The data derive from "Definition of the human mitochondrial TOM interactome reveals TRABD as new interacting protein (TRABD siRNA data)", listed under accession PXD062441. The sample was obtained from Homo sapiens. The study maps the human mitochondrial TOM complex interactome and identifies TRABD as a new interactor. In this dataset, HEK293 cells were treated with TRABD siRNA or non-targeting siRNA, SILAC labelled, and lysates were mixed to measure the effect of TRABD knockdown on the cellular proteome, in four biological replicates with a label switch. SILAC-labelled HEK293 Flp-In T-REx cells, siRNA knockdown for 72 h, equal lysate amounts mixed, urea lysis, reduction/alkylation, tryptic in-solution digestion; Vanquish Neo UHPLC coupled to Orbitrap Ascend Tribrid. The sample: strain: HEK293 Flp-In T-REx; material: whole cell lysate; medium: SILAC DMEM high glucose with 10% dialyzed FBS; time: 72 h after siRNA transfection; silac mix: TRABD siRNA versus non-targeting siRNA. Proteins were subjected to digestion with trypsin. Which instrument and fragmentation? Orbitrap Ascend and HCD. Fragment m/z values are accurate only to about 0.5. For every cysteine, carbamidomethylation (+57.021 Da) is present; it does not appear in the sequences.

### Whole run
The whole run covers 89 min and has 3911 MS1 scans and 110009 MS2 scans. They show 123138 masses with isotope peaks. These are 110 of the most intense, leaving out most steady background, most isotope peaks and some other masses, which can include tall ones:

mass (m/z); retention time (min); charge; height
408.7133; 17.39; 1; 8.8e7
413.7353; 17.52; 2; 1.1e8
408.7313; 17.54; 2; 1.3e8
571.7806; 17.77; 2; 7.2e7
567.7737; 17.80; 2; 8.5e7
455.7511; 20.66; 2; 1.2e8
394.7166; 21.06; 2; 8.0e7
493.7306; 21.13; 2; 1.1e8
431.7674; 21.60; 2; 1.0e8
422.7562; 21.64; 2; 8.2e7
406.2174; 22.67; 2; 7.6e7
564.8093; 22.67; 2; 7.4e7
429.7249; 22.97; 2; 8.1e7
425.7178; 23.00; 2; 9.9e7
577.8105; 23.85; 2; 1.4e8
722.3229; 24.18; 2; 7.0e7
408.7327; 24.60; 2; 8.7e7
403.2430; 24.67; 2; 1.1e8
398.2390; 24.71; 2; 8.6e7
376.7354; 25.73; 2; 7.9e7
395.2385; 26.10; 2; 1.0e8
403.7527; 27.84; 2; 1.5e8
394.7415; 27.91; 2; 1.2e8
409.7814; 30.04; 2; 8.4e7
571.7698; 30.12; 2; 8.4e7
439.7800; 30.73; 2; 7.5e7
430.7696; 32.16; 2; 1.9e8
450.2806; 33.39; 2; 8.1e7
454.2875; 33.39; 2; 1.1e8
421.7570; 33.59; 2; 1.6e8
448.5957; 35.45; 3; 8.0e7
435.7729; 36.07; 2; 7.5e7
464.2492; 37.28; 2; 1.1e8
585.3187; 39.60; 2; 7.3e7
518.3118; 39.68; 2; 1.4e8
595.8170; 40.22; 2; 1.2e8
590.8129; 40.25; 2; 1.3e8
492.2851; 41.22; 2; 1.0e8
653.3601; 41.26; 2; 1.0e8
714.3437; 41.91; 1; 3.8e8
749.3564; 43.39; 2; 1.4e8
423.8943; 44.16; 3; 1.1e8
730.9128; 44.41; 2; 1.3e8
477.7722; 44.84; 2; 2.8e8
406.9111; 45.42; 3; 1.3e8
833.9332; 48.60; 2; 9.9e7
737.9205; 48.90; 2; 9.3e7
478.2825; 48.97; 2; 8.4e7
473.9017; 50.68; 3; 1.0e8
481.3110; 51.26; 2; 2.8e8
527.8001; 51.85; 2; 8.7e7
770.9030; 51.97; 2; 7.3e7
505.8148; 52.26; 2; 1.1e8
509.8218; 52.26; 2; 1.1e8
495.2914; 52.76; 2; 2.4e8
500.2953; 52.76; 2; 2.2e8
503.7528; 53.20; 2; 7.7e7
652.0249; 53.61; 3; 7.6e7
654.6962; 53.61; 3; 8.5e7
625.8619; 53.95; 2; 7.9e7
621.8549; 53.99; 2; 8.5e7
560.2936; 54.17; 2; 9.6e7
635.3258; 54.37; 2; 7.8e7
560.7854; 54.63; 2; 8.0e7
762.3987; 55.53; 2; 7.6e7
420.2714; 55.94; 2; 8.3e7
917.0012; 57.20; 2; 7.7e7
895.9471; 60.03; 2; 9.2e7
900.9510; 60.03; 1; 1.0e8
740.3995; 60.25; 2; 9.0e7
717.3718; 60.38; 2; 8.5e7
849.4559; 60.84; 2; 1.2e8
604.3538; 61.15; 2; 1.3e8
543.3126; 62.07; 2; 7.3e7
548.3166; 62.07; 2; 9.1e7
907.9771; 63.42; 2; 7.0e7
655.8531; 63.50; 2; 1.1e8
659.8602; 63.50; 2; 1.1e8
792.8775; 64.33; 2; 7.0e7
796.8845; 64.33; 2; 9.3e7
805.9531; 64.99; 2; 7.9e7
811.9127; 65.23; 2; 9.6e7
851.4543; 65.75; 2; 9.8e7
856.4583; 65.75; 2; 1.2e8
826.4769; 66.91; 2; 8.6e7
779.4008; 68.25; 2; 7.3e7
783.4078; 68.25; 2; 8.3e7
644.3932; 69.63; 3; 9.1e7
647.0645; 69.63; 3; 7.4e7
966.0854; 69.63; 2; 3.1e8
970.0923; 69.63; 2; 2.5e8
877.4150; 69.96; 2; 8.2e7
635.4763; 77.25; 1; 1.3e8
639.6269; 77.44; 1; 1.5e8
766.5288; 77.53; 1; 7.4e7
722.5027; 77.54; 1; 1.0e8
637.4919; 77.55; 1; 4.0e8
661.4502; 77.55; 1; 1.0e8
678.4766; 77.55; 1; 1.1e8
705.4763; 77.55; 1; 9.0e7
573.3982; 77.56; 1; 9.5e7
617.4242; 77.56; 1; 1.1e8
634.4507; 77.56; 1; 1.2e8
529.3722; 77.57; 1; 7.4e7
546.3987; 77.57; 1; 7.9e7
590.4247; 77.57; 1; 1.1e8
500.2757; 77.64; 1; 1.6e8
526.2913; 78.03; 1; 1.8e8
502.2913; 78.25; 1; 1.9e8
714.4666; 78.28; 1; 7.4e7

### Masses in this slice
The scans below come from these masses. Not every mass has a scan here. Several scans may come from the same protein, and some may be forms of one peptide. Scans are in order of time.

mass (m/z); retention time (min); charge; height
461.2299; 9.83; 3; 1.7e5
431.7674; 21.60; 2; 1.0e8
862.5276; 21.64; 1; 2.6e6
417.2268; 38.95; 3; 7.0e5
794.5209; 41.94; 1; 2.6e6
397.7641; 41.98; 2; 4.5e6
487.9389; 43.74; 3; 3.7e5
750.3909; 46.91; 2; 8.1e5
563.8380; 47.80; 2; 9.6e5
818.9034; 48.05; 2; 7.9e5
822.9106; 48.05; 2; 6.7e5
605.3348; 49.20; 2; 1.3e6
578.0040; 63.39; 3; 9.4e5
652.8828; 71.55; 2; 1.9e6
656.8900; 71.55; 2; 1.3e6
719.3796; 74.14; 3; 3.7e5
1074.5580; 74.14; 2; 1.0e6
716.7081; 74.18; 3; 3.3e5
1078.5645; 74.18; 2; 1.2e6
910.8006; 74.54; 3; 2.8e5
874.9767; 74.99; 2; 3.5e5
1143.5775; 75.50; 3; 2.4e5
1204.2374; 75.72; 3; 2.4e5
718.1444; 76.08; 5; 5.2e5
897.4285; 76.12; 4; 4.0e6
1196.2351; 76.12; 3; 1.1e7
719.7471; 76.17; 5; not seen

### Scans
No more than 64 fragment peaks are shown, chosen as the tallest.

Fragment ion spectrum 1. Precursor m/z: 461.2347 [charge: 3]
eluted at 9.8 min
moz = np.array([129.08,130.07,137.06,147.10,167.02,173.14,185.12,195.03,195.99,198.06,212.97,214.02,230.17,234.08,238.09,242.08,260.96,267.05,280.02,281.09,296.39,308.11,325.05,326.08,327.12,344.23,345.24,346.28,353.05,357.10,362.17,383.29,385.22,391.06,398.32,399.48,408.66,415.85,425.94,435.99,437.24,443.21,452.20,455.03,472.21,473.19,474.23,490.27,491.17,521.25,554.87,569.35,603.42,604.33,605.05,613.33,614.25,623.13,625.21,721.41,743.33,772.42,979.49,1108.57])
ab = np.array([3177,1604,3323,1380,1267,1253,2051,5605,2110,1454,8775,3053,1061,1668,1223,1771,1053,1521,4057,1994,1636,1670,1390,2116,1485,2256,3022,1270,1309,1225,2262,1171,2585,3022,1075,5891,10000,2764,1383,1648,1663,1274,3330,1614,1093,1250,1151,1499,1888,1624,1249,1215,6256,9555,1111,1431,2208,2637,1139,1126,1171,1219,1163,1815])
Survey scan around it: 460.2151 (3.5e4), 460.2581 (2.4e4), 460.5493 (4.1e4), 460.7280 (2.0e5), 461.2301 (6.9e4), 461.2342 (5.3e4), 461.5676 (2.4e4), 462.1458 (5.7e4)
Marked peaks:
185.12 y1+ +R(+10.01)
385.22 y3+ +AE
521.25 y4+ +K(+8.01)
721.41 y6+ +EA
425.94 y7++ +E
979.49 y8+ +E
1108.57 y9+ +E
554.87 y9++
357.10 b9+++
490.27 y8++ or b8-H2O++
Shortlist:
1. K(+8.01)HEEEEAK(+8.01)AER(+10.01) | 99%
Source protein: Proteasome subunit alpha type-4 (PSMA4, P25789)

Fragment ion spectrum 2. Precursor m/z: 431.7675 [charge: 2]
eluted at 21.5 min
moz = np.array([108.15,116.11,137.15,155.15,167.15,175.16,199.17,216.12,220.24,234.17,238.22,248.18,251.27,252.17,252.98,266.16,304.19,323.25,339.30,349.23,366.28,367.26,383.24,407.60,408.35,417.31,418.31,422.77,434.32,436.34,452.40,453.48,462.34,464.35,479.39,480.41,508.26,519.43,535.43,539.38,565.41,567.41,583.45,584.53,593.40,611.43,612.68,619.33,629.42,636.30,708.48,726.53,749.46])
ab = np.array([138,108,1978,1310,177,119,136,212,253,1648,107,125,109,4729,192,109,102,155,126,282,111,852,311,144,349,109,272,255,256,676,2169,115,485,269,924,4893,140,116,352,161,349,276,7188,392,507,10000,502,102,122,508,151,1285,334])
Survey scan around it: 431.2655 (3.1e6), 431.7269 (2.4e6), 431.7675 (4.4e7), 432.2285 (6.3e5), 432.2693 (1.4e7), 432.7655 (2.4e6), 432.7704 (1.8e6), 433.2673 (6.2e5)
Marked peaks:
155.15 y1+ +K(+8.01)
252.17 y2+ +P
383.24 y3+ +M
367.26 b3+ +R(+10.01)VT
480.41 b4+ +I
611.43 b5+ +M
137.15 y1-H2O+
234.17 y2-H2O+
479.39 y4-NH3+
349.23 b3-H2O+
462.34 b4-H2O+
593.40 b5-H2O+
452.40 a4+
422.77 parent-H2O++
Shortlist:
1. R(+10.01)VTIMPK(+8.01) | 99%
Source protein: Histone H3.1 (H3C1, P68431) (or a close relative)

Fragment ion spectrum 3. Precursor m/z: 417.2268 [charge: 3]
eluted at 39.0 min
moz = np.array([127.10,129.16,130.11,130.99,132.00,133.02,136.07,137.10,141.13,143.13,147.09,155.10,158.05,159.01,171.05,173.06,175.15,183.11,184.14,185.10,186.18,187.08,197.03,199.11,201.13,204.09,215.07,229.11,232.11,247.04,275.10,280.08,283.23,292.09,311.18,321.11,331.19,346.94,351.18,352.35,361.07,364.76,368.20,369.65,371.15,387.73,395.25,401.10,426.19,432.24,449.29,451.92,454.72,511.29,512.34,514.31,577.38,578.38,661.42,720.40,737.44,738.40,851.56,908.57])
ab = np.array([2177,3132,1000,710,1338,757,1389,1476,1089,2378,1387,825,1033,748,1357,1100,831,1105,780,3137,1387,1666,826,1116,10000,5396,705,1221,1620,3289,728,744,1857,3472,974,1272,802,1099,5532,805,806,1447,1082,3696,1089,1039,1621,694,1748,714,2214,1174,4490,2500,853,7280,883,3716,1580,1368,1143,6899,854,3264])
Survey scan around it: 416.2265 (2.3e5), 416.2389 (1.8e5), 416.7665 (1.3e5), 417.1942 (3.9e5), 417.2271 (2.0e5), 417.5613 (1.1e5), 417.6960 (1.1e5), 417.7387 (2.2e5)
Marked peaks:
185.10 y1+ +R(+10.01)
449.29 y3+ +QK(+8.01)
578.38 y4+ +E
738.40 y5+ +C
369.65 y5++
247.04 y5+++
851.56 y6+ +L
426.19 y6++
908.57 y7+ +G
454.72 y7++
511.29 y8++ +L
229.11 b2+ +DL
401.10 b7++
432.24 y3-NH3+
720.40 y5-H2O+
201.13 a2+
Shortlist:
1. DLLGLCEQK(+8.01)R(+10.01) | 99%
Source protein: Exportin-1 (XPO1, O14980)

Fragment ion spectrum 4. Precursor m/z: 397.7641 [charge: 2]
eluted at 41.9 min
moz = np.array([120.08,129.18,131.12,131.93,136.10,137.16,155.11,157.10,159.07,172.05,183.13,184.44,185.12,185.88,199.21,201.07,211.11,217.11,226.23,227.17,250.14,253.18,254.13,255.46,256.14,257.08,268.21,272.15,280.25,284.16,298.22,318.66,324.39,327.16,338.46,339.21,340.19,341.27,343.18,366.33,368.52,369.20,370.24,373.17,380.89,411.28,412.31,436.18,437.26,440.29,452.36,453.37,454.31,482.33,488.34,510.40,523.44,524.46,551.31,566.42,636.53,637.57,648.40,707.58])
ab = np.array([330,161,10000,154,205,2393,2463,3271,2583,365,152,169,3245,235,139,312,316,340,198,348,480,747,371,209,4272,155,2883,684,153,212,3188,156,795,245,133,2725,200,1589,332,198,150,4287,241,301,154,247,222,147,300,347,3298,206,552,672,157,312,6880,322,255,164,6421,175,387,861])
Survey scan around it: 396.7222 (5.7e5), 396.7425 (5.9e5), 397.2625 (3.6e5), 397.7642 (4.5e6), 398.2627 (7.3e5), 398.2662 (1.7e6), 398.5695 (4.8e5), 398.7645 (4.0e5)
Marked peaks:
155.11 y1+ +K(+8.01)
268.21 y2+ +I
339.21 y3+ +A
452.36 y4+ +L
523.44 y5+ +A
636.53 y6+ +L
707.58 y7+ +A
159.07 b2+ +SA
272.15 b3+ +L
343.18 b4+ +A
137.16 y1-H2O+
250.14 y2-H2O+
131.12 a2+
453.37 y4+ isotope
524.46 y5+ isotope
637.57 y6+ isotope
Shortlist:
1. SALALAIK(+8.01) | 99%
Source protein: Proteasome subunit alpha type-4 (PSMA4, P25789)

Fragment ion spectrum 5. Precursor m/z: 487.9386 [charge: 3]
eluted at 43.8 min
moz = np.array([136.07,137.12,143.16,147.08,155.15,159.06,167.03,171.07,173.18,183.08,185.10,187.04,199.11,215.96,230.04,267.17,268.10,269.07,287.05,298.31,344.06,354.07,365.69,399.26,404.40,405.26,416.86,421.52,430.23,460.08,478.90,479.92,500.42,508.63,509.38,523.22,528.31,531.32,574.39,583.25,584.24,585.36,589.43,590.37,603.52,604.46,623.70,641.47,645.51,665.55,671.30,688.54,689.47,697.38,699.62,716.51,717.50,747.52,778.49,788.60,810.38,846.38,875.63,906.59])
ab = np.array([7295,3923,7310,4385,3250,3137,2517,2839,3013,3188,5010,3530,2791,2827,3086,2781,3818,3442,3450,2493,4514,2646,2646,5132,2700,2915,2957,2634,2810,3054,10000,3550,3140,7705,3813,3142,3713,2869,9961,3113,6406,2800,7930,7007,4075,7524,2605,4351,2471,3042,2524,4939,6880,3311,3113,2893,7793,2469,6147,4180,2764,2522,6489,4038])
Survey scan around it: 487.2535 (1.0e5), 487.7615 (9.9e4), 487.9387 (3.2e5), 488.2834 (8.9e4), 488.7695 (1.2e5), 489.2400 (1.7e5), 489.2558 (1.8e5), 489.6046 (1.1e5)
Marked peaks:
185.10 y1+ +R(+10.01)
298.31 y2+ +L
399.26 y3+ +T
528.31 y4+ +E
641.47 y5+ +L
778.49 y6+ +H
906.59 y7+ +Q
574.39 y9++ +LQ
623.70 y10++ +V
199.11 b2-NH3+
Shortlist:
1. NTVLQQHLETLR(+10.01) | 99%
Source protein: High mobility group protein 20A (HMG20A, Q9NP66)

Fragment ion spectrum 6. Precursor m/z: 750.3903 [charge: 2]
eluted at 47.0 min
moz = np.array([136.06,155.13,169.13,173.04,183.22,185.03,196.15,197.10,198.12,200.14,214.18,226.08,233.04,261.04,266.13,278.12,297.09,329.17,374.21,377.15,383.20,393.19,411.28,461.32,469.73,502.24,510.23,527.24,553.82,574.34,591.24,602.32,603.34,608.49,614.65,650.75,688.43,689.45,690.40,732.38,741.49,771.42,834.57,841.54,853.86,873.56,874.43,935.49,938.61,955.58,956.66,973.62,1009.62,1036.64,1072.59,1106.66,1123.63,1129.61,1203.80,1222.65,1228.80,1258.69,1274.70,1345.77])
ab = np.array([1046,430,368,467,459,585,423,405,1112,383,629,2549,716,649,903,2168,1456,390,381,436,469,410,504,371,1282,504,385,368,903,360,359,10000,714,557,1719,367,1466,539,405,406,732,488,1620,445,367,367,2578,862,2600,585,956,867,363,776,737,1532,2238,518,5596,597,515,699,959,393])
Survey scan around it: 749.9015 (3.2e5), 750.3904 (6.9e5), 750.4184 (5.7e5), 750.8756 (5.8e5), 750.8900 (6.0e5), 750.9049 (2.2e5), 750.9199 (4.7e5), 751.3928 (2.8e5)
Marked peaks:
461.32 y4+
574.34 y5+ +L
834.57 y7+ +PY
935.49 y8+ +T
1036.64 y9+ +T
1123.63 y10+ +S
1222.65 y11+ +V
278.12 b2+ +YN
377.15 b3+ +V
1106.66 y10-NH3+
261.04 b2-NH3+
741.49 parent-H2O++
Shortlist:
1. YNVSTTPYLQSVK | 90%
Source protein: Cytoskeleton-associated protein 2 (CKAP2, Q8WWK9)

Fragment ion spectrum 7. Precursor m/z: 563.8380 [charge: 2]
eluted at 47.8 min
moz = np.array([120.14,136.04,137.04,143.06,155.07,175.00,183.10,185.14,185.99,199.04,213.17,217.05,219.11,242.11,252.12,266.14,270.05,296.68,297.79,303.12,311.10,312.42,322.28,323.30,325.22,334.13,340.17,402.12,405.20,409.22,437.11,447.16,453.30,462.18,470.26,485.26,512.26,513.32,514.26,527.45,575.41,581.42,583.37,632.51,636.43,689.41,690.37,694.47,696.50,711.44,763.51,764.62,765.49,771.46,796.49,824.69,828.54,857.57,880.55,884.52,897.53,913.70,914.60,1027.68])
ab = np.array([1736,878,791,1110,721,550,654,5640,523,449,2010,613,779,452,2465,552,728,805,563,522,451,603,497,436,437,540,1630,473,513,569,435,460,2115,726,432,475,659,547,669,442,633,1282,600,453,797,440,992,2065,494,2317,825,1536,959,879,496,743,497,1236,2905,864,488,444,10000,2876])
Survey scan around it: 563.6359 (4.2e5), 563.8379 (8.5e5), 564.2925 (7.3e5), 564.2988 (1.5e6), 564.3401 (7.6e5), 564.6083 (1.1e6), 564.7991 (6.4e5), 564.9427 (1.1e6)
Marked peaks:
155.07 y1+ +K(+8.01)
340.17 y3+ +GQ
453.30 y4+ +L
581.42 y5+ +Q
694.47 y6+ +I
857.57 y7+ +Y
914.60 y8+ +G
1027.68 y9+ +L
213.17 b2+ +VL
266.14 y2-NH3+
322.28 y3-H2O+
897.53 y8-NH3+
252.12 b3-H2O+
185.14 a2+
405.20 a4+
136.04 Y immonium
Shortlist:
1. VLGYIQLGQK(+8.01) | 99%
Source protein: Aldehyde dehydrogenase X, mitochondrial (ALDH1B1, P30837)

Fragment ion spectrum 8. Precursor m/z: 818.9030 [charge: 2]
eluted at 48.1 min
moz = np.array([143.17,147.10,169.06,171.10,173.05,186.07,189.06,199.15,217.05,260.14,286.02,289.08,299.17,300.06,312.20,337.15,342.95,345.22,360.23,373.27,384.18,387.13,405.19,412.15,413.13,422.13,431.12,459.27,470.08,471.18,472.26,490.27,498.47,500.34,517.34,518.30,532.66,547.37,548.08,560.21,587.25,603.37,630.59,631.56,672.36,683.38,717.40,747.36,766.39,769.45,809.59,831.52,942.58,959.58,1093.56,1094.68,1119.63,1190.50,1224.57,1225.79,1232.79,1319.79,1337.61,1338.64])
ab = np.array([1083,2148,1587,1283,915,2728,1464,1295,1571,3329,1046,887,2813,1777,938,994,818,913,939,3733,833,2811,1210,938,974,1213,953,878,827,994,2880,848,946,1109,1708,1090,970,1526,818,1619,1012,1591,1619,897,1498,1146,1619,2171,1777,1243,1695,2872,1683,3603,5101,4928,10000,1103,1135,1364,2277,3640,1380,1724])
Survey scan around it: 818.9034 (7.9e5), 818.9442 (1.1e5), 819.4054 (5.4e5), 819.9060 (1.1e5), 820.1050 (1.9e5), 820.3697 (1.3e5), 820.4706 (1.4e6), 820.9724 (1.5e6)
Marked peaks:
147.10 y1+ +K
260.14 y2+ +L
373.27 y3+ +I
472.26 y4+ +V
603.37 y5+ +M
717.40 y6+ +N
831.52 y7+ +N
959.58 y8+ +Q
1119.63 y9+ +C
1232.79 y10+ +L
1319.79 y11+ +S
189.06 b2+ +TS
405.19 b4+ +ES
942.58 y8-NH3+
171.10 b2-H2O+
387.13 b4-H2O+
500.34 b5-H2O+
490.27 a5+
Shortlist:
1. TSESLCQNNMVILK | 99%
Source protein: Exportin-1 (XPO1, O14980)

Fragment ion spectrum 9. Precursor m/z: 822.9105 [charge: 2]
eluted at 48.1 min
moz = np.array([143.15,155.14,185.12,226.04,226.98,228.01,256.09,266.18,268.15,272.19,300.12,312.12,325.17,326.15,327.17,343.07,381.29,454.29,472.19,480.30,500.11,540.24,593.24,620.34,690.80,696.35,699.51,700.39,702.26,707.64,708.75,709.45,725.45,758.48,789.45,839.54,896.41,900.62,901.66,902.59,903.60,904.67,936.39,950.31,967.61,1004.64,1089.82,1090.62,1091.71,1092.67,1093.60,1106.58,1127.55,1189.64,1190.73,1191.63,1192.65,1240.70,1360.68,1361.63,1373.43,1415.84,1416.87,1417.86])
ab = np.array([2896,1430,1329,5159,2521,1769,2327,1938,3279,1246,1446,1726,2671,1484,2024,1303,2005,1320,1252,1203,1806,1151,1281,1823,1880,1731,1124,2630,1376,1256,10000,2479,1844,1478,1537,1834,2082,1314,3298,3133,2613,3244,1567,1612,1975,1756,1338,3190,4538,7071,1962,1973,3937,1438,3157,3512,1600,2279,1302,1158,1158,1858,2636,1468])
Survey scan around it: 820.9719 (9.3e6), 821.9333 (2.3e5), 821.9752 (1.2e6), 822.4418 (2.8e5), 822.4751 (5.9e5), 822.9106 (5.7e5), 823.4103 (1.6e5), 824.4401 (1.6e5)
Against scan 8, this peptide measures about 8.01 Da heavier. Shifted by that mass: that scan's y1+ to 155.14, y2+ to 268.15, y3+ to 381.29, y4+ to 480.30, y6+ to 725.45.
Marked peaks:
155.14 y1+ +K(+8.01)
268.15 y2+ +L
381.29 y3+ +I
480.30 y4+ +V
725.45 y6+ +NM
839.54 y7+ +N
967.61 y8+ +Q
1127.55 y9+ +C
1240.70 y10+ +L
300.12 b3-H2O+
1360.68 b12-NH3+
1361.63 b12-NH3+ isotope
Shortlist:
1. TSESLCQNNMVILK(+8.01) | 99%
Source protein: Exportin-1 (XPO1, O14980)

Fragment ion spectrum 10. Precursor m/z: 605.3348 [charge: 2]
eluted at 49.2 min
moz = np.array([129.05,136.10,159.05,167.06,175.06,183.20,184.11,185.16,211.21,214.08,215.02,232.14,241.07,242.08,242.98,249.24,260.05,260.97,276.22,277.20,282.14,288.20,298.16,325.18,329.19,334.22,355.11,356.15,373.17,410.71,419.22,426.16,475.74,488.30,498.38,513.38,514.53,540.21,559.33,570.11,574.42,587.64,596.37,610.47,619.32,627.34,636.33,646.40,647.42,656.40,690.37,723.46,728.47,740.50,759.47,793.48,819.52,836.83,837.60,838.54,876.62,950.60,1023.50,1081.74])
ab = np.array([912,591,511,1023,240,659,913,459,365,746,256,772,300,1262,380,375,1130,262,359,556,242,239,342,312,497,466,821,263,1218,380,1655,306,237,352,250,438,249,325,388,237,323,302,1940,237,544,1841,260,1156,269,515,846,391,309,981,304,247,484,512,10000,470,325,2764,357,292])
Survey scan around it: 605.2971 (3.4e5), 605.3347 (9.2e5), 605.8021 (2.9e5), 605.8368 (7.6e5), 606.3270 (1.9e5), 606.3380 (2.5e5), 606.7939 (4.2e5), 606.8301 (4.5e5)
Marked peaks:
185.16 y1+ +R(+10.01)
298.16 y2+ +I
513.38 y4+ +TN
627.34 y5+ +N
740.50 y6+ +L
837.60 y7+ +P
419.22 y7++
950.60 y8+ +L
1081.74 y9+ +M
260.05 b2+ +QM
373.17 b3+ +L
167.06 y1-H2O+
723.46 y6-NH3+
819.52 y7-H2O+
242.08 b2-H2O+
355.11 b3-H2O+
232.14 a2+
596.37 parent-H2O++
838.54 y7+ isotope
Shortlist:
1. QMLPLNTNIR(+10.01) | 99%
Source protein: Exportin-1 (XPO1, O14980)

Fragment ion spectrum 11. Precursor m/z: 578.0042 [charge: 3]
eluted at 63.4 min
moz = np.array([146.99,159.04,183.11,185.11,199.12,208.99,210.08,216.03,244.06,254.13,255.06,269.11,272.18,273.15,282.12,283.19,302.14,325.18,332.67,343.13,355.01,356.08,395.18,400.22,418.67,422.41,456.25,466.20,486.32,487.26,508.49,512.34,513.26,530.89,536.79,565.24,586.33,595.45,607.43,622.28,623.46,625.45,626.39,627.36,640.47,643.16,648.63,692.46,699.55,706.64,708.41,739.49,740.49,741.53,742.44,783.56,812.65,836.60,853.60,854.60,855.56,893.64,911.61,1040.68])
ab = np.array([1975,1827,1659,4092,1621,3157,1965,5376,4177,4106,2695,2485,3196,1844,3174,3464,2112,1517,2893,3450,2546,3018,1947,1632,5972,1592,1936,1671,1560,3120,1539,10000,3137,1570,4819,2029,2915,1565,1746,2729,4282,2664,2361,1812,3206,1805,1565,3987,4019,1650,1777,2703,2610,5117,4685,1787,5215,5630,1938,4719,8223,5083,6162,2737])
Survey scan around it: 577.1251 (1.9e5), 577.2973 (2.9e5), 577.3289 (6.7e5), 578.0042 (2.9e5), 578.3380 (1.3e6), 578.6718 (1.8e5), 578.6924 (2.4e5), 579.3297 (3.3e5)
Marked peaks:
302.14 y2+ +FK(+8.01)
512.34 y4+ +PL
640.47 y5+ +Q
739.49 y6+ +V
836.60 y7+ +P
418.67 y7++
893.64 y8+ +G
1040.68 y9+ +F
706.64 y12++ +EEI
185.11 b2+ +IA
692.46 b6+
513.26 y4+ isotope
Shortlist:
1. IAK(+8.01)EEIFGPVQPLFK(+8.01) | 99%
Source protein: Aldehyde dehydrogenase X, mitochondrial (ALDH1B1, P30837)

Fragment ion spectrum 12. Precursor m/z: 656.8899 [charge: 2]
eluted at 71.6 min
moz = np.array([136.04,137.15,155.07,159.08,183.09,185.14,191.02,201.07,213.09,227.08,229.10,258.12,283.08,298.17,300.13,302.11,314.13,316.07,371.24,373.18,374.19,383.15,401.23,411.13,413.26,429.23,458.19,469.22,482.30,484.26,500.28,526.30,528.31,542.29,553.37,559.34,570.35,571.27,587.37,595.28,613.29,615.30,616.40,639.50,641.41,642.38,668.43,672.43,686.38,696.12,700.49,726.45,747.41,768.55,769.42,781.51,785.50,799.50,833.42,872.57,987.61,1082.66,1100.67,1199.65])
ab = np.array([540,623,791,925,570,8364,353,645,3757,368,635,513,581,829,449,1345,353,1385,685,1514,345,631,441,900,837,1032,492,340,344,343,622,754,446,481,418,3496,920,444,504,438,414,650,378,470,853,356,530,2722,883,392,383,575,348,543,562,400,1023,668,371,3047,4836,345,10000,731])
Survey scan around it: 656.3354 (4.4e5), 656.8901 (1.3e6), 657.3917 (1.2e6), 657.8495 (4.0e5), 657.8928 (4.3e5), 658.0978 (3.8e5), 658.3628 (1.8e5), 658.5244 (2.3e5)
Marked peaks:
155.07 y1+ +K(+8.01)
302.11 y2+ +F
373.18 y3+ +A
559.34 y4+ +W
672.43 y5+ +I
785.50 y6+ +I
872.57 y7+ +S
987.61 y8+ +D
1100.67 y9+ +L
1199.65 y10+ +V
213.09 b2+ +LV
528.31 b5+ +LDS
641.41 b6+ +I
137.15 y1-H2O+
768.55 y6-NH3+
1082.66 y9-H2O+
185.14 a2+
298.17 a3+
413.26 a4+
500.28 a5+
726.45 a7+
159.08 W immonium
374.19 y3+ isotope
642.38 b6+ isotope
Shortlist:
1. LVLDSIIWAFK(+8.01) | 99%
Source protein: Exportin-1 (XPO1, O14980)

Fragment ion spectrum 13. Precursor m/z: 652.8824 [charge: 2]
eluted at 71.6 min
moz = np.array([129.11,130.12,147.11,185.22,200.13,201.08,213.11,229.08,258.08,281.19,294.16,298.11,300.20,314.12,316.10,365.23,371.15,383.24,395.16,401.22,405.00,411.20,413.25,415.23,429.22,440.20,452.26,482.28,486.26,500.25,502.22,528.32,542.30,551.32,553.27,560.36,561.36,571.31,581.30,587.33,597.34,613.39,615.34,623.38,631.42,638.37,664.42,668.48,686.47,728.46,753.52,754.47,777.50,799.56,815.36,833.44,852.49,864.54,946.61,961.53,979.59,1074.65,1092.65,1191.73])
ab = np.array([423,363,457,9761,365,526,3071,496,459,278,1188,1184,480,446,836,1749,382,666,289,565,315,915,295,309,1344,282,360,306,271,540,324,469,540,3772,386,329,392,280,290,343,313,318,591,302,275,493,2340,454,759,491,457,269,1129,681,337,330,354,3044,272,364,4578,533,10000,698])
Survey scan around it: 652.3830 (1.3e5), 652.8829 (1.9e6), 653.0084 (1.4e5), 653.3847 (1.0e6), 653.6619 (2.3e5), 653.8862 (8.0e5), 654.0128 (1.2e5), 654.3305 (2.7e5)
Compared with scan 12, this peptide measures about 8.02 Da lighter. The peaks in common include scan 12's b2+ and b5+. Shifted by that mass: that scan's y1+ to 147.11, y2+ to 294.16, y3+ to 365.23, y4+ to 551.32, y5+ to 664.42.
Marked peaks:
147.11 y1+ +K
294.16 y2+ +F
365.23 y3+ +A
551.32 y4+ +W
664.42 y5+ +I
777.50 y6+ +I
864.54 y7+ +S
979.59 y8+ +D
1092.65 y9+ +L
1191.73 y10+ +V
213.11 b2+ +LV
528.32 b5+ +LDS
754.47 b7+ +II
129.11 y1-H2O+
961.53 y8-H2O+
1074.65 y9-H2O+
623.38 b6-H2O+
185.22 a2+
298.11 a3+
413.25 a4+
613.39 a6+
Shortlist:
1. LVLDSIIWAFK | 99%
Source protein: Exportin-1 (XPO1, O14980)

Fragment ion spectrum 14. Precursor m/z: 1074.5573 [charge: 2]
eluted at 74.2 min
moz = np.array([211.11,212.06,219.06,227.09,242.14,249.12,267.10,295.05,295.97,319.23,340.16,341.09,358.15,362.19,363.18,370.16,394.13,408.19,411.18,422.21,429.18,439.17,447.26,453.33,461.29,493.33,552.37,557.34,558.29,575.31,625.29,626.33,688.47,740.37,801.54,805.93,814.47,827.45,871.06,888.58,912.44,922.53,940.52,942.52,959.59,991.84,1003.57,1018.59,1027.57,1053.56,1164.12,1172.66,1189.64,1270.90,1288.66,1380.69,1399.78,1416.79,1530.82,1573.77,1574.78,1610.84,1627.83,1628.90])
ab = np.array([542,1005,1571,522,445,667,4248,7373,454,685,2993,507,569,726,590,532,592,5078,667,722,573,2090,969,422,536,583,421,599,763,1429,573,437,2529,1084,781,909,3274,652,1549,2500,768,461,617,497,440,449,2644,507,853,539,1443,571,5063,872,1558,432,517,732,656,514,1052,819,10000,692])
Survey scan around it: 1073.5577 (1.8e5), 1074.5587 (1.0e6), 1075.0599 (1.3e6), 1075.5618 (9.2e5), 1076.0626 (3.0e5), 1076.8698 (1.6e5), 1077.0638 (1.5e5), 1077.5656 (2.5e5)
Marked peaks:
319.23 y3+ +ATK
447.26 y4+ +Q
575.31 y5+ +Q
688.47 y6+ +I
801.54 y7+ +I
888.58 y8+ +S
1003.57 y9+ +D
1189.64 y10+ +W
1288.66 y11+ +V
1416.79 y12+ +Q
1530.82 y13+ +N
1627.83 y14+ +P
814.47 y14++
871.06 y15++ +L
295.05 b2+ +YM
408.19 b3+ +L
959.59 b8+
1573.77 b13+
429.18 y4-H2O+
557.34 y5-H2O+
558.29 y5-NH3+
1172.66 y10-NH3+
1399.78 y12-NH3+
1610.84 y14-NH3+
942.52 b8-NH3+
267.10 a2+
493.33 a4+
1628.90 y14+ isotope
Shortlist:
1. YMLLPNQVWDSIIQQATK | 99%
Source protein: Exportin-1 (XPO1, O14980)

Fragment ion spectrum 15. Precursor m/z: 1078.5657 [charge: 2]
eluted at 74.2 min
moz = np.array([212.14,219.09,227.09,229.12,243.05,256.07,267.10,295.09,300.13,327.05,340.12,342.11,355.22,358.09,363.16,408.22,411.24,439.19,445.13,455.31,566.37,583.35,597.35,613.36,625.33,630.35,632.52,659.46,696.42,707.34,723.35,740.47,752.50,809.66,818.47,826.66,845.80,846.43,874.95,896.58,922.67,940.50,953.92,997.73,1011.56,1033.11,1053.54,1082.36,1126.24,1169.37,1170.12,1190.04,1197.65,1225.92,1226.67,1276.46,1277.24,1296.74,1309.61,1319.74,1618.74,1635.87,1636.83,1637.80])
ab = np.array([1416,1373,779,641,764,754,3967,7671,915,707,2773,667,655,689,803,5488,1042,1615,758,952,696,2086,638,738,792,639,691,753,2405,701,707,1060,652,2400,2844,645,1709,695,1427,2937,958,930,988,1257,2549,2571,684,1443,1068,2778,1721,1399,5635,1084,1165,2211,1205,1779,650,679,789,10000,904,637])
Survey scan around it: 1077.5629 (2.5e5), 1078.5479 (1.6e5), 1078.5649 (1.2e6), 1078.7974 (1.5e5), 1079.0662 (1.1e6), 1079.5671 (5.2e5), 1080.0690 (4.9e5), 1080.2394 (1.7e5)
Against scan 14, the neutral mass is about 8.02 Da heavier. The peaks in common include scan 14's b2+ and b3+. Shifted by that mass: scan 14's y4+ to 455.31, y5+ to 583.35, y6+ to 696.42, y8+ to 896.58, y9+ to 1011.56.
Marked peaks:
256.07 y2+ +TK(+8.01)
455.31 y4+ +QA
583.35 y5+ +Q
696.42 y6+ +I
896.58 y8+ +SI
1011.56 y9+ +D
1197.65 y10+ +W
1296.74 y11+ +V
1635.87 y14+ +PNQ
818.47 y14++
874.95 y15++ +L
295.09 b2+ +YM
408.22 b3+ +L
566.37 y5-NH3+
922.67 y16-H2O++
267.10 a2+
1319.74 a11+
809.66 y7+ or y14-H2O++
1636.83 y14+ isotope
Shortlist:
1. YMLLPNQVWDSIIQQATK(+8.01) | 99%
Source protein: Exportin-1 (XPO1, O14980)

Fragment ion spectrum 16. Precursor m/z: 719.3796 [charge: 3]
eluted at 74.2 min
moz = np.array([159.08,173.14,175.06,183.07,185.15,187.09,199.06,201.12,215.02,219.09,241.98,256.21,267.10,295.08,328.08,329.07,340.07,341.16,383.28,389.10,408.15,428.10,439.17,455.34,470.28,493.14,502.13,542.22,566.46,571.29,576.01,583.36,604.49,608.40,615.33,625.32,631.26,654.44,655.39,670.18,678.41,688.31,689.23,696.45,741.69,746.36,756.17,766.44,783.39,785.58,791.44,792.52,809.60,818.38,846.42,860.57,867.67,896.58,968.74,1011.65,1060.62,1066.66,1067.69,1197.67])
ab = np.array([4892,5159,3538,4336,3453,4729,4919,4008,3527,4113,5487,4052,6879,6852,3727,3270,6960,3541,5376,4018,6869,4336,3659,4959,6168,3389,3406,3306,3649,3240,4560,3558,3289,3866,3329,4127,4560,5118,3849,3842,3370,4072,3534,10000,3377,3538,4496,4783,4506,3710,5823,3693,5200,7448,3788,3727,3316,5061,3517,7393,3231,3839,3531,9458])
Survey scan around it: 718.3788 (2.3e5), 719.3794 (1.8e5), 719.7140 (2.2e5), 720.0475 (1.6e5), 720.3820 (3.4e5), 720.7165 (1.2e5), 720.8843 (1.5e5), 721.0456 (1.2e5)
The same neutral mass as scan 15, at another charge and at about the same time. Shared peaks include that scan's y2+, y4+, y5+, y6+, y8+, y9+, y10+ and y14++.
Marked peaks:
256.21 y2+ +TK(+8.01)
455.34 y4+ +QA
583.36 y5+ +Q
696.45 y6+ +I
809.60 y7+ +I
896.58 y8+ +S
1011.65 y9+ +D
1197.67 y10+ +W
818.38 y14++
295.08 b2+ +YM
408.15 b3+ +L
860.57 b7+
267.10 a2+
159.08 W immonium
Shortlist:
1. YMLLPNQVWDSIIQQATK(+8.01) | 99%
Source protein: Exportin-1 (XPO1, O14980)

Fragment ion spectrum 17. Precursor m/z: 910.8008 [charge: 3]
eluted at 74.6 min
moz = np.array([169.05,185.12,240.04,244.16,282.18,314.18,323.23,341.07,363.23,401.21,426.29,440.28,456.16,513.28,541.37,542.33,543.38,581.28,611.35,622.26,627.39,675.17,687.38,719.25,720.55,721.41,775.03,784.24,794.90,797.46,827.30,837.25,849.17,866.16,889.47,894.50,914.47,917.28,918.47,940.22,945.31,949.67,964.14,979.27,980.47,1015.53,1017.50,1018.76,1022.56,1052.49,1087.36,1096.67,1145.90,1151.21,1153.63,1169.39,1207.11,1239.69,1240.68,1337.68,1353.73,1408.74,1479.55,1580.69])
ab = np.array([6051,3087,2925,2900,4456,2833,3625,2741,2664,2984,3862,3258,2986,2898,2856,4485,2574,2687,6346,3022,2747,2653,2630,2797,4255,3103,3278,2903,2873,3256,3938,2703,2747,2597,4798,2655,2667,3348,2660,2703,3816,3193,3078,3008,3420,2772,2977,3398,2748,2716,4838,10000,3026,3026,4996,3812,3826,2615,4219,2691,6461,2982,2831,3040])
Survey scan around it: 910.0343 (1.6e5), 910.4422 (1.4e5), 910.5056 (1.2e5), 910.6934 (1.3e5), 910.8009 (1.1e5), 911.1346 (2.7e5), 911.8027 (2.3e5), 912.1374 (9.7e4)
Marked peaks:
185.12 y1+ +R(+10.01)
719.25 y5+
889.47 y7+ +GL
1052.49 y8+ +Y
1153.63 y9+ +T
1337.68 y11+ +AL
1408.74 y12+ +A
1580.69 y14+ +TA
1096.67 y20++
1145.90 y21++ +V
244.16 b2+ +EN
341.07 b3+ +P
440.28 b4+ +V
323.23 b3-H2O+
Shortlist:
1. ENPVVPIGCLATAAALTYGLYSFHR(+10.01) | 99%
Source protein: HIG1 domain family member 2A, mitochondrial (HIGD2A, Q9BW72)

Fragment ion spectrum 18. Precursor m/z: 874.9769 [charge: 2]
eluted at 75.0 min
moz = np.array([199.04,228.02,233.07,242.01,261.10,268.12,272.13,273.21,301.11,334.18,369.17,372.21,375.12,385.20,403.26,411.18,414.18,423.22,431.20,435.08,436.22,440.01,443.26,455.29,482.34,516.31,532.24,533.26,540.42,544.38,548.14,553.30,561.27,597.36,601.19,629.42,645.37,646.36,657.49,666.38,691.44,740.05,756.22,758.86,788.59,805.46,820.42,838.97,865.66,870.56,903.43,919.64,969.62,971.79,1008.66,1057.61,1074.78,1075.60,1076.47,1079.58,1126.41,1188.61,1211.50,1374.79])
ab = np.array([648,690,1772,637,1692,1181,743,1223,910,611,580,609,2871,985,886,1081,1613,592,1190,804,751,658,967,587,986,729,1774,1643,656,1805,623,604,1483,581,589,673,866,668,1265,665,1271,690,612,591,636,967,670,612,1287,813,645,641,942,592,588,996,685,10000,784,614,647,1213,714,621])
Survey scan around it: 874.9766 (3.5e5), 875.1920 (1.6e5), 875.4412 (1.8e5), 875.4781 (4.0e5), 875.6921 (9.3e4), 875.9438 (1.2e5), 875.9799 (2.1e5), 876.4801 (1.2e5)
Marked peaks:
385.20 y3+ +ETK(+8.01)
532.24 y4+ +F
645.37 y5+ +I
1075.60 y9+
1188.61 y10+ +I
1374.79 y11+ +W
261.10 b2+ +FL
375.12 b3+ +N
561.27 b4+ +W
1057.61 y9-H2O+
233.07 a2+
1076.47 y9+ isotope
Shortlist:
1. FLNWIPLGYIFETK(+8.01) | 99%
Source protein: Exportin-1 (XPO1, O14980)

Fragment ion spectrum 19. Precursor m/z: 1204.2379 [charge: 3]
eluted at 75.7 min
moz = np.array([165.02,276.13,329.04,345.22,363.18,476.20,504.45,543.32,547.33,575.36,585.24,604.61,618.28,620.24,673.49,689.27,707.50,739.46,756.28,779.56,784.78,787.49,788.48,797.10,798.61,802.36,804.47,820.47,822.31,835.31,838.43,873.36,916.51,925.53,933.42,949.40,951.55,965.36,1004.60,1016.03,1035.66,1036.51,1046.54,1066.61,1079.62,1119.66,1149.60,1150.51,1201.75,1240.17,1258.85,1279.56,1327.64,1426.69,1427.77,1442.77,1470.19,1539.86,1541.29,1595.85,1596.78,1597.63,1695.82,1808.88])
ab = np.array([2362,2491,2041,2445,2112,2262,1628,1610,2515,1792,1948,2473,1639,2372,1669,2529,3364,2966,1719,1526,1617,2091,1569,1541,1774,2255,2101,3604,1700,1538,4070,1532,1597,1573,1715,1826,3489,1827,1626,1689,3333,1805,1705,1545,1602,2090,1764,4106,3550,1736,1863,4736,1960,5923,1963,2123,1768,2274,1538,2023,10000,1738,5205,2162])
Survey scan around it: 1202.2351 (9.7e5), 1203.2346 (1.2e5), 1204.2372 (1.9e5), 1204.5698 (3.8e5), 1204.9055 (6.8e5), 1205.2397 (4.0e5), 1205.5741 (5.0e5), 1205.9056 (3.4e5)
Marked peaks:
476.20 y4+
547.33 y5+ +A
707.50 y6+ +C
820.47 y7+ +L
1035.66 y9+ +TN
1150.51 y10+ +D
1426.69 y12+ +FE
1539.86 y13+ +L
1596.78 y14+ +G
1695.82 y15+ +V
1808.88 y16+ +L
1201.75 y21++
276.13 b2+ +FQ
620.24 b6+
838.43 b8+ +M(+15.99)A
951.55 b9+ +L
1079.62 b10+ +Q
689.27 y6-H2O+
916.51 y8-H2O+
933.42 b9-H2O+
345.22 y3-H2O+ or b3-H2O+
363.18 y3+ or b3+
1279.56 y11+ or b12+
1427.77 y12+ isotope
1597.63 y14+ isotope
Shortlist:
1. FQSSAVM(+15.99)ALQEACEAYLVGLFEDTNLCAIHAK(+8.01) | 99%
Source protein: Histone H3.1 (H3C1, P68431)

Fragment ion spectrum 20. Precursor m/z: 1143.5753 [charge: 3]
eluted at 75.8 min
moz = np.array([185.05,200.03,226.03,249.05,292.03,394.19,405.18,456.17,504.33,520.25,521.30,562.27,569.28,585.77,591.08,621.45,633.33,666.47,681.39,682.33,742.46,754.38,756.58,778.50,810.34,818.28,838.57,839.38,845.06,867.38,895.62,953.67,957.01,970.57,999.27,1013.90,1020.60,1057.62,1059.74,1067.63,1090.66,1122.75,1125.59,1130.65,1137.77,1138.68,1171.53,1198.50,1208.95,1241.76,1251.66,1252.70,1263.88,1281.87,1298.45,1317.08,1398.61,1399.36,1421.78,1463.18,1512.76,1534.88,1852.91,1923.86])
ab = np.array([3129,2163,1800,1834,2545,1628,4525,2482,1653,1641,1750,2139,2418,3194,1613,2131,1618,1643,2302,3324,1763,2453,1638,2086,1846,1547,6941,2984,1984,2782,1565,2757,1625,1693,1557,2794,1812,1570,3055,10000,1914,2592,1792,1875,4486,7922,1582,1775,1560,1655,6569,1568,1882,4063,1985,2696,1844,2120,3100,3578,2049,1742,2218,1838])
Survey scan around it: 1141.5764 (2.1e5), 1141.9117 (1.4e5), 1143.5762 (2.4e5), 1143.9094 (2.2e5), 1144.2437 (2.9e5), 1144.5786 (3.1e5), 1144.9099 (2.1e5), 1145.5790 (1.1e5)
Marked peaks:
185.05 y1+ +R(+10.01)
456.17 y4+ +AAE
569.28 y5+ +L
682.33 y6+ +L
838.57 y8+ +GV
1067.63 y10+ +ND
1138.68 y11+ +A
1251.66 y12+ +L
1421.78 y14+ +GI
1534.88 y15+ +L
1852.91 y18+ +GTC
1923.86 y19+ +A
1059.74 y21++ +GH
1281.87 y25++
1317.08 y26++ +A
1398.61 y27++ +Y
1463.18 y28++ +E
1512.76 y29++ +V
405.18 b3+ +LYQ
504.33 b4+ +V
633.33 b5+ +E
867.38 b7+ +YA
1198.50 b10+ +MEA
249.05 a2+
953.67 y19-H2O++ or y9+
1137.77 parent-H2O+++
839.38 y8+ isotope
1252.70 y12+ isotope
Shortlist:
1. LYQVEYAMEAIGHAGTCLGILANDGVLLAAER(+10.01) | 99%
Source protein: Proteasome subunit alpha type-4 (PSMA4, P25789)

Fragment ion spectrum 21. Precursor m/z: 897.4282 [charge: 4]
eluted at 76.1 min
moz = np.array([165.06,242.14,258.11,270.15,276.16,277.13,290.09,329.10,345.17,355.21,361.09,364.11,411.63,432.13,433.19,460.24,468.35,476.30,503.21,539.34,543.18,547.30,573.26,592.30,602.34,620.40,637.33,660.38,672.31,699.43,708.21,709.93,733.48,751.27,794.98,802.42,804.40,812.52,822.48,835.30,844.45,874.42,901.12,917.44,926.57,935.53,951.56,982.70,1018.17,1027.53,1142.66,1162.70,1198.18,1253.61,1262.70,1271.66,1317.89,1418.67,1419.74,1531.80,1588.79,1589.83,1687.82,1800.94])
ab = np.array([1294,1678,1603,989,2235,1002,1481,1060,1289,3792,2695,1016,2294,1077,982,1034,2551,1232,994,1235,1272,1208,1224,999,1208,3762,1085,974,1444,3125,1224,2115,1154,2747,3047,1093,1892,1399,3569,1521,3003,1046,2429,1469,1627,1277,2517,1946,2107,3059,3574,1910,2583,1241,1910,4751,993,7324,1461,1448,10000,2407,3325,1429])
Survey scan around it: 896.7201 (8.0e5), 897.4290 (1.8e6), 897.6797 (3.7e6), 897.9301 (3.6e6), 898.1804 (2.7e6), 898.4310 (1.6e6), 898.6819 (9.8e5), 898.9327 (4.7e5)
Marked peaks:
355.21 y3+ +HAK
468.35 y4+ +I
539.34 y5+ +A
270.15 y5++
699.43 y6+ +C
812.52 y7+ +L
926.57 y8+ +N
1027.53 y9+ +T
1142.66 y10+ +D
1271.66 y11+ +E
1418.67 y12+ +F
709.93 y12++
1531.80 y13+ +L
1588.79 y14+ +G
794.98 y14++
1687.82 y15+ +V
844.45 y15++
1800.94 y16+ +L
901.12 y16++
982.70 y17++ +Y
1018.17 y18++ +A
1162.70 y20++ +CE
1198.18 y21++ +A
1262.70 y22++ +E
276.16 b2+ +FQ
620.40 b6+
751.27 b7+ +M
822.48 b8+ +A
935.53 b9+ +L
1317.89 y23-H2O++
258.11 b2-H2O+
345.17 b3-H2O+
432.13 b4-H2O+
503.21 b5-H2O+
602.34 b6-H2O+
804.40 b8-H2O+
917.44 b9-H2O+
592.30 a6+
1253.61 y11-H2O+ or y22-H2O++
1419.74 y12+ isotope
1589.83 y14+ isotope
Shortlist:
1. FQSSAVMALQEACEAYLVGLFEDTNLCAIHAK | 99%
Source protein: Histone H3.1 (H3C1, P68431)

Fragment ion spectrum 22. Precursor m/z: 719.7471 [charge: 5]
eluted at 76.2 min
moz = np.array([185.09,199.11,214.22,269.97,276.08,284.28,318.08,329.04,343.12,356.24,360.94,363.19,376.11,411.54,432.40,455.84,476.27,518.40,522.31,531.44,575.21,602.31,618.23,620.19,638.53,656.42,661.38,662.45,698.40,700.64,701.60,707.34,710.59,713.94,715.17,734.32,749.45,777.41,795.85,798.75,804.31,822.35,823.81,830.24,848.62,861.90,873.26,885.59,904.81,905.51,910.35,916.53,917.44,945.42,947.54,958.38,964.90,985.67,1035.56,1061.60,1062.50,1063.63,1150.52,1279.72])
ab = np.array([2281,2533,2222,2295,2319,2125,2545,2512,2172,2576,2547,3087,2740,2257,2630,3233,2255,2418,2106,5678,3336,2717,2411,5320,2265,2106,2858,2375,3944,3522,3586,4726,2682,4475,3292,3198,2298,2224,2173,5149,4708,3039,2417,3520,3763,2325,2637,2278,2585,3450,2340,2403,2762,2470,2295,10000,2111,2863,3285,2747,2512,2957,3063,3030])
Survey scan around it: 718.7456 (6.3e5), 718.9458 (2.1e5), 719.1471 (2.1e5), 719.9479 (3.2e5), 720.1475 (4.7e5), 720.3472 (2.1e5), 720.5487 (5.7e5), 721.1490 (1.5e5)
Relative to scan 21, the neutral mass is about 8.02 Da heavier. Shared peaks include that scan's b2+, b6+ and b8+. Moved by the same mass: that scan's y4+ to 476.27, y6+ to 707.34, y9+ to 1035.56, y10+ to 1150.52, y11+ to 1279.72.
Marked peaks:
476.27 y4+
707.34 y6+ +CA
1035.56 y9+ +TNL
518.40 y9++
1150.52 y10+ +D
1279.72 y11+ +E
713.94 y12++ +F
848.62 y15++ +VGL
904.81 y16++ +L
276.08 b2+ +FQ
620.19 b6+
822.35 b8+ +MA
1063.63 b10+ +LQ
916.53 y8-H2O+
602.31 b6-H2O+
734.32 b7-NH3+
804.31 b8-H2O+
363.19 y3+ or b3+
917.44 b9-H2O+ or y8-NH3+
Shortlist:
1. FQSSAVMALQEACEAYLVGLFEDTNLCAIHAK(+8.01) | 90%
Source protein: Histone H3.1 (H3C1, P68431)

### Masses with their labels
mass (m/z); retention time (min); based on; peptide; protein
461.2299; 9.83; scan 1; K(+8.01)HEEEEAK(+8.01)AER(+10.01); PSMA4
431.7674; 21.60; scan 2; R(+10.01)VTIMPK(+8.01); H3C1 (or a close relative)
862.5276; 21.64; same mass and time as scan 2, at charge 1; R(+10.01)VTIMPK(+8.01); H3C1 (or a close relative)
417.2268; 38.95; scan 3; DLLGLCEQK(+8.01)R(+10.01); XPO1
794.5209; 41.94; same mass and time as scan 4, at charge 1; SALALAIK(+8.01); PSMA4
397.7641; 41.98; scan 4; SALALAIK(+8.01); PSMA4
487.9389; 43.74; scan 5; NTVLQQHLETLR(+10.01); HMG20A
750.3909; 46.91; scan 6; YNVSTTPYLQSVK; CKAP2
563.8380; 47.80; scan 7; VLGYIQLGQK(+8.01); ALDH1B1
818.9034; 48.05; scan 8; TSESLCQNNMVILK; XPO1
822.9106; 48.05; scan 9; TSESLCQNNMVILK(+8.01); XPO1
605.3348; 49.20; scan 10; QMLPLNTNIR(+10.01); XPO1
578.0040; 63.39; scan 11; IAK(+8.01)EEIFGPVQPLFK(+8.01); ALDH1B1
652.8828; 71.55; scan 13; LVLDSIIWAFK; XPO1
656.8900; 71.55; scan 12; LVLDSIIWAFK(+8.01); XPO1
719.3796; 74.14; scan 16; YMLLPNQVWDSIIQQATK(+8.01); XPO1
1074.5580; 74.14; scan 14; YMLLPNQVWDSIIQQATK; XPO1
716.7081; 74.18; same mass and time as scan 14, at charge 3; YMLLPNQVWDSIIQQATK; XPO1
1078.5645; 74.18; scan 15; YMLLPNQVWDSIIQQATK(+8.01); XPO1
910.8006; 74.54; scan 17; ENPVVPIGCLATAAALTYGLYSFHR(+10.01); HIGD2A
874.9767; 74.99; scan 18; FLNWIPLGYIFETK(+8.01); XPO1
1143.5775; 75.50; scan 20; LYQVEYAMEAIGHAGTCLGILANDGVLLAAER(+10.01); PSMA4
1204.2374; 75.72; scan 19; FQSSAVM(+15.99)ALQEACEAYLVGLFEDTNLCAIHAK(+8.01); H3C1
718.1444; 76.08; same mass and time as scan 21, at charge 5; FQSSAVMALQEACEAYLVGLFEDTNLCAIHAK; H3C1
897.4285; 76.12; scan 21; FQSSAVMALQEACEAYLVGLFEDTNLCAIHAK; H3C1
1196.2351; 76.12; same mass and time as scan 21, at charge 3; FQSSAVMALQEACEAYLVGLFEDTNLCAIHAK; H3C1
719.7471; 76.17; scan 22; FQSSAVMALQEACEAYLVGLFEDTNLCAIHAK(+8.01); H3C1

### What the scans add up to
- Scans 1, 4 and 20: 3 peptides of Proteasome subunit alpha type-4 (PSMA4, P25789). These scans cover residues 18-49, 188-195 and 239-249 of its 261 residues.
- Scans 2, 19, 21 and 22: 2 peptides of Histone H3.1 (H3C1, P68431). These scans cover residues 85-123 of its 136 residues. 1 of the peptides could also come from a close relative.
- Scans 3, 8, 9, 10, 12, 13, 14, 15, 16 and 18: 6 peptides of Exportin-1 (XPO1, O14980). These scans cover residues 159-172, 232-245, 296-305, 523-532, 657-674 and 873-883 of its 1071 residues.
- Scans 7 and 11: 2 peptides of Aldehyde dehydrogenase X, mitochondrial (ALDH1B1, P30837). These scans cover residues 370-379 and 412-426 of its 517 residues.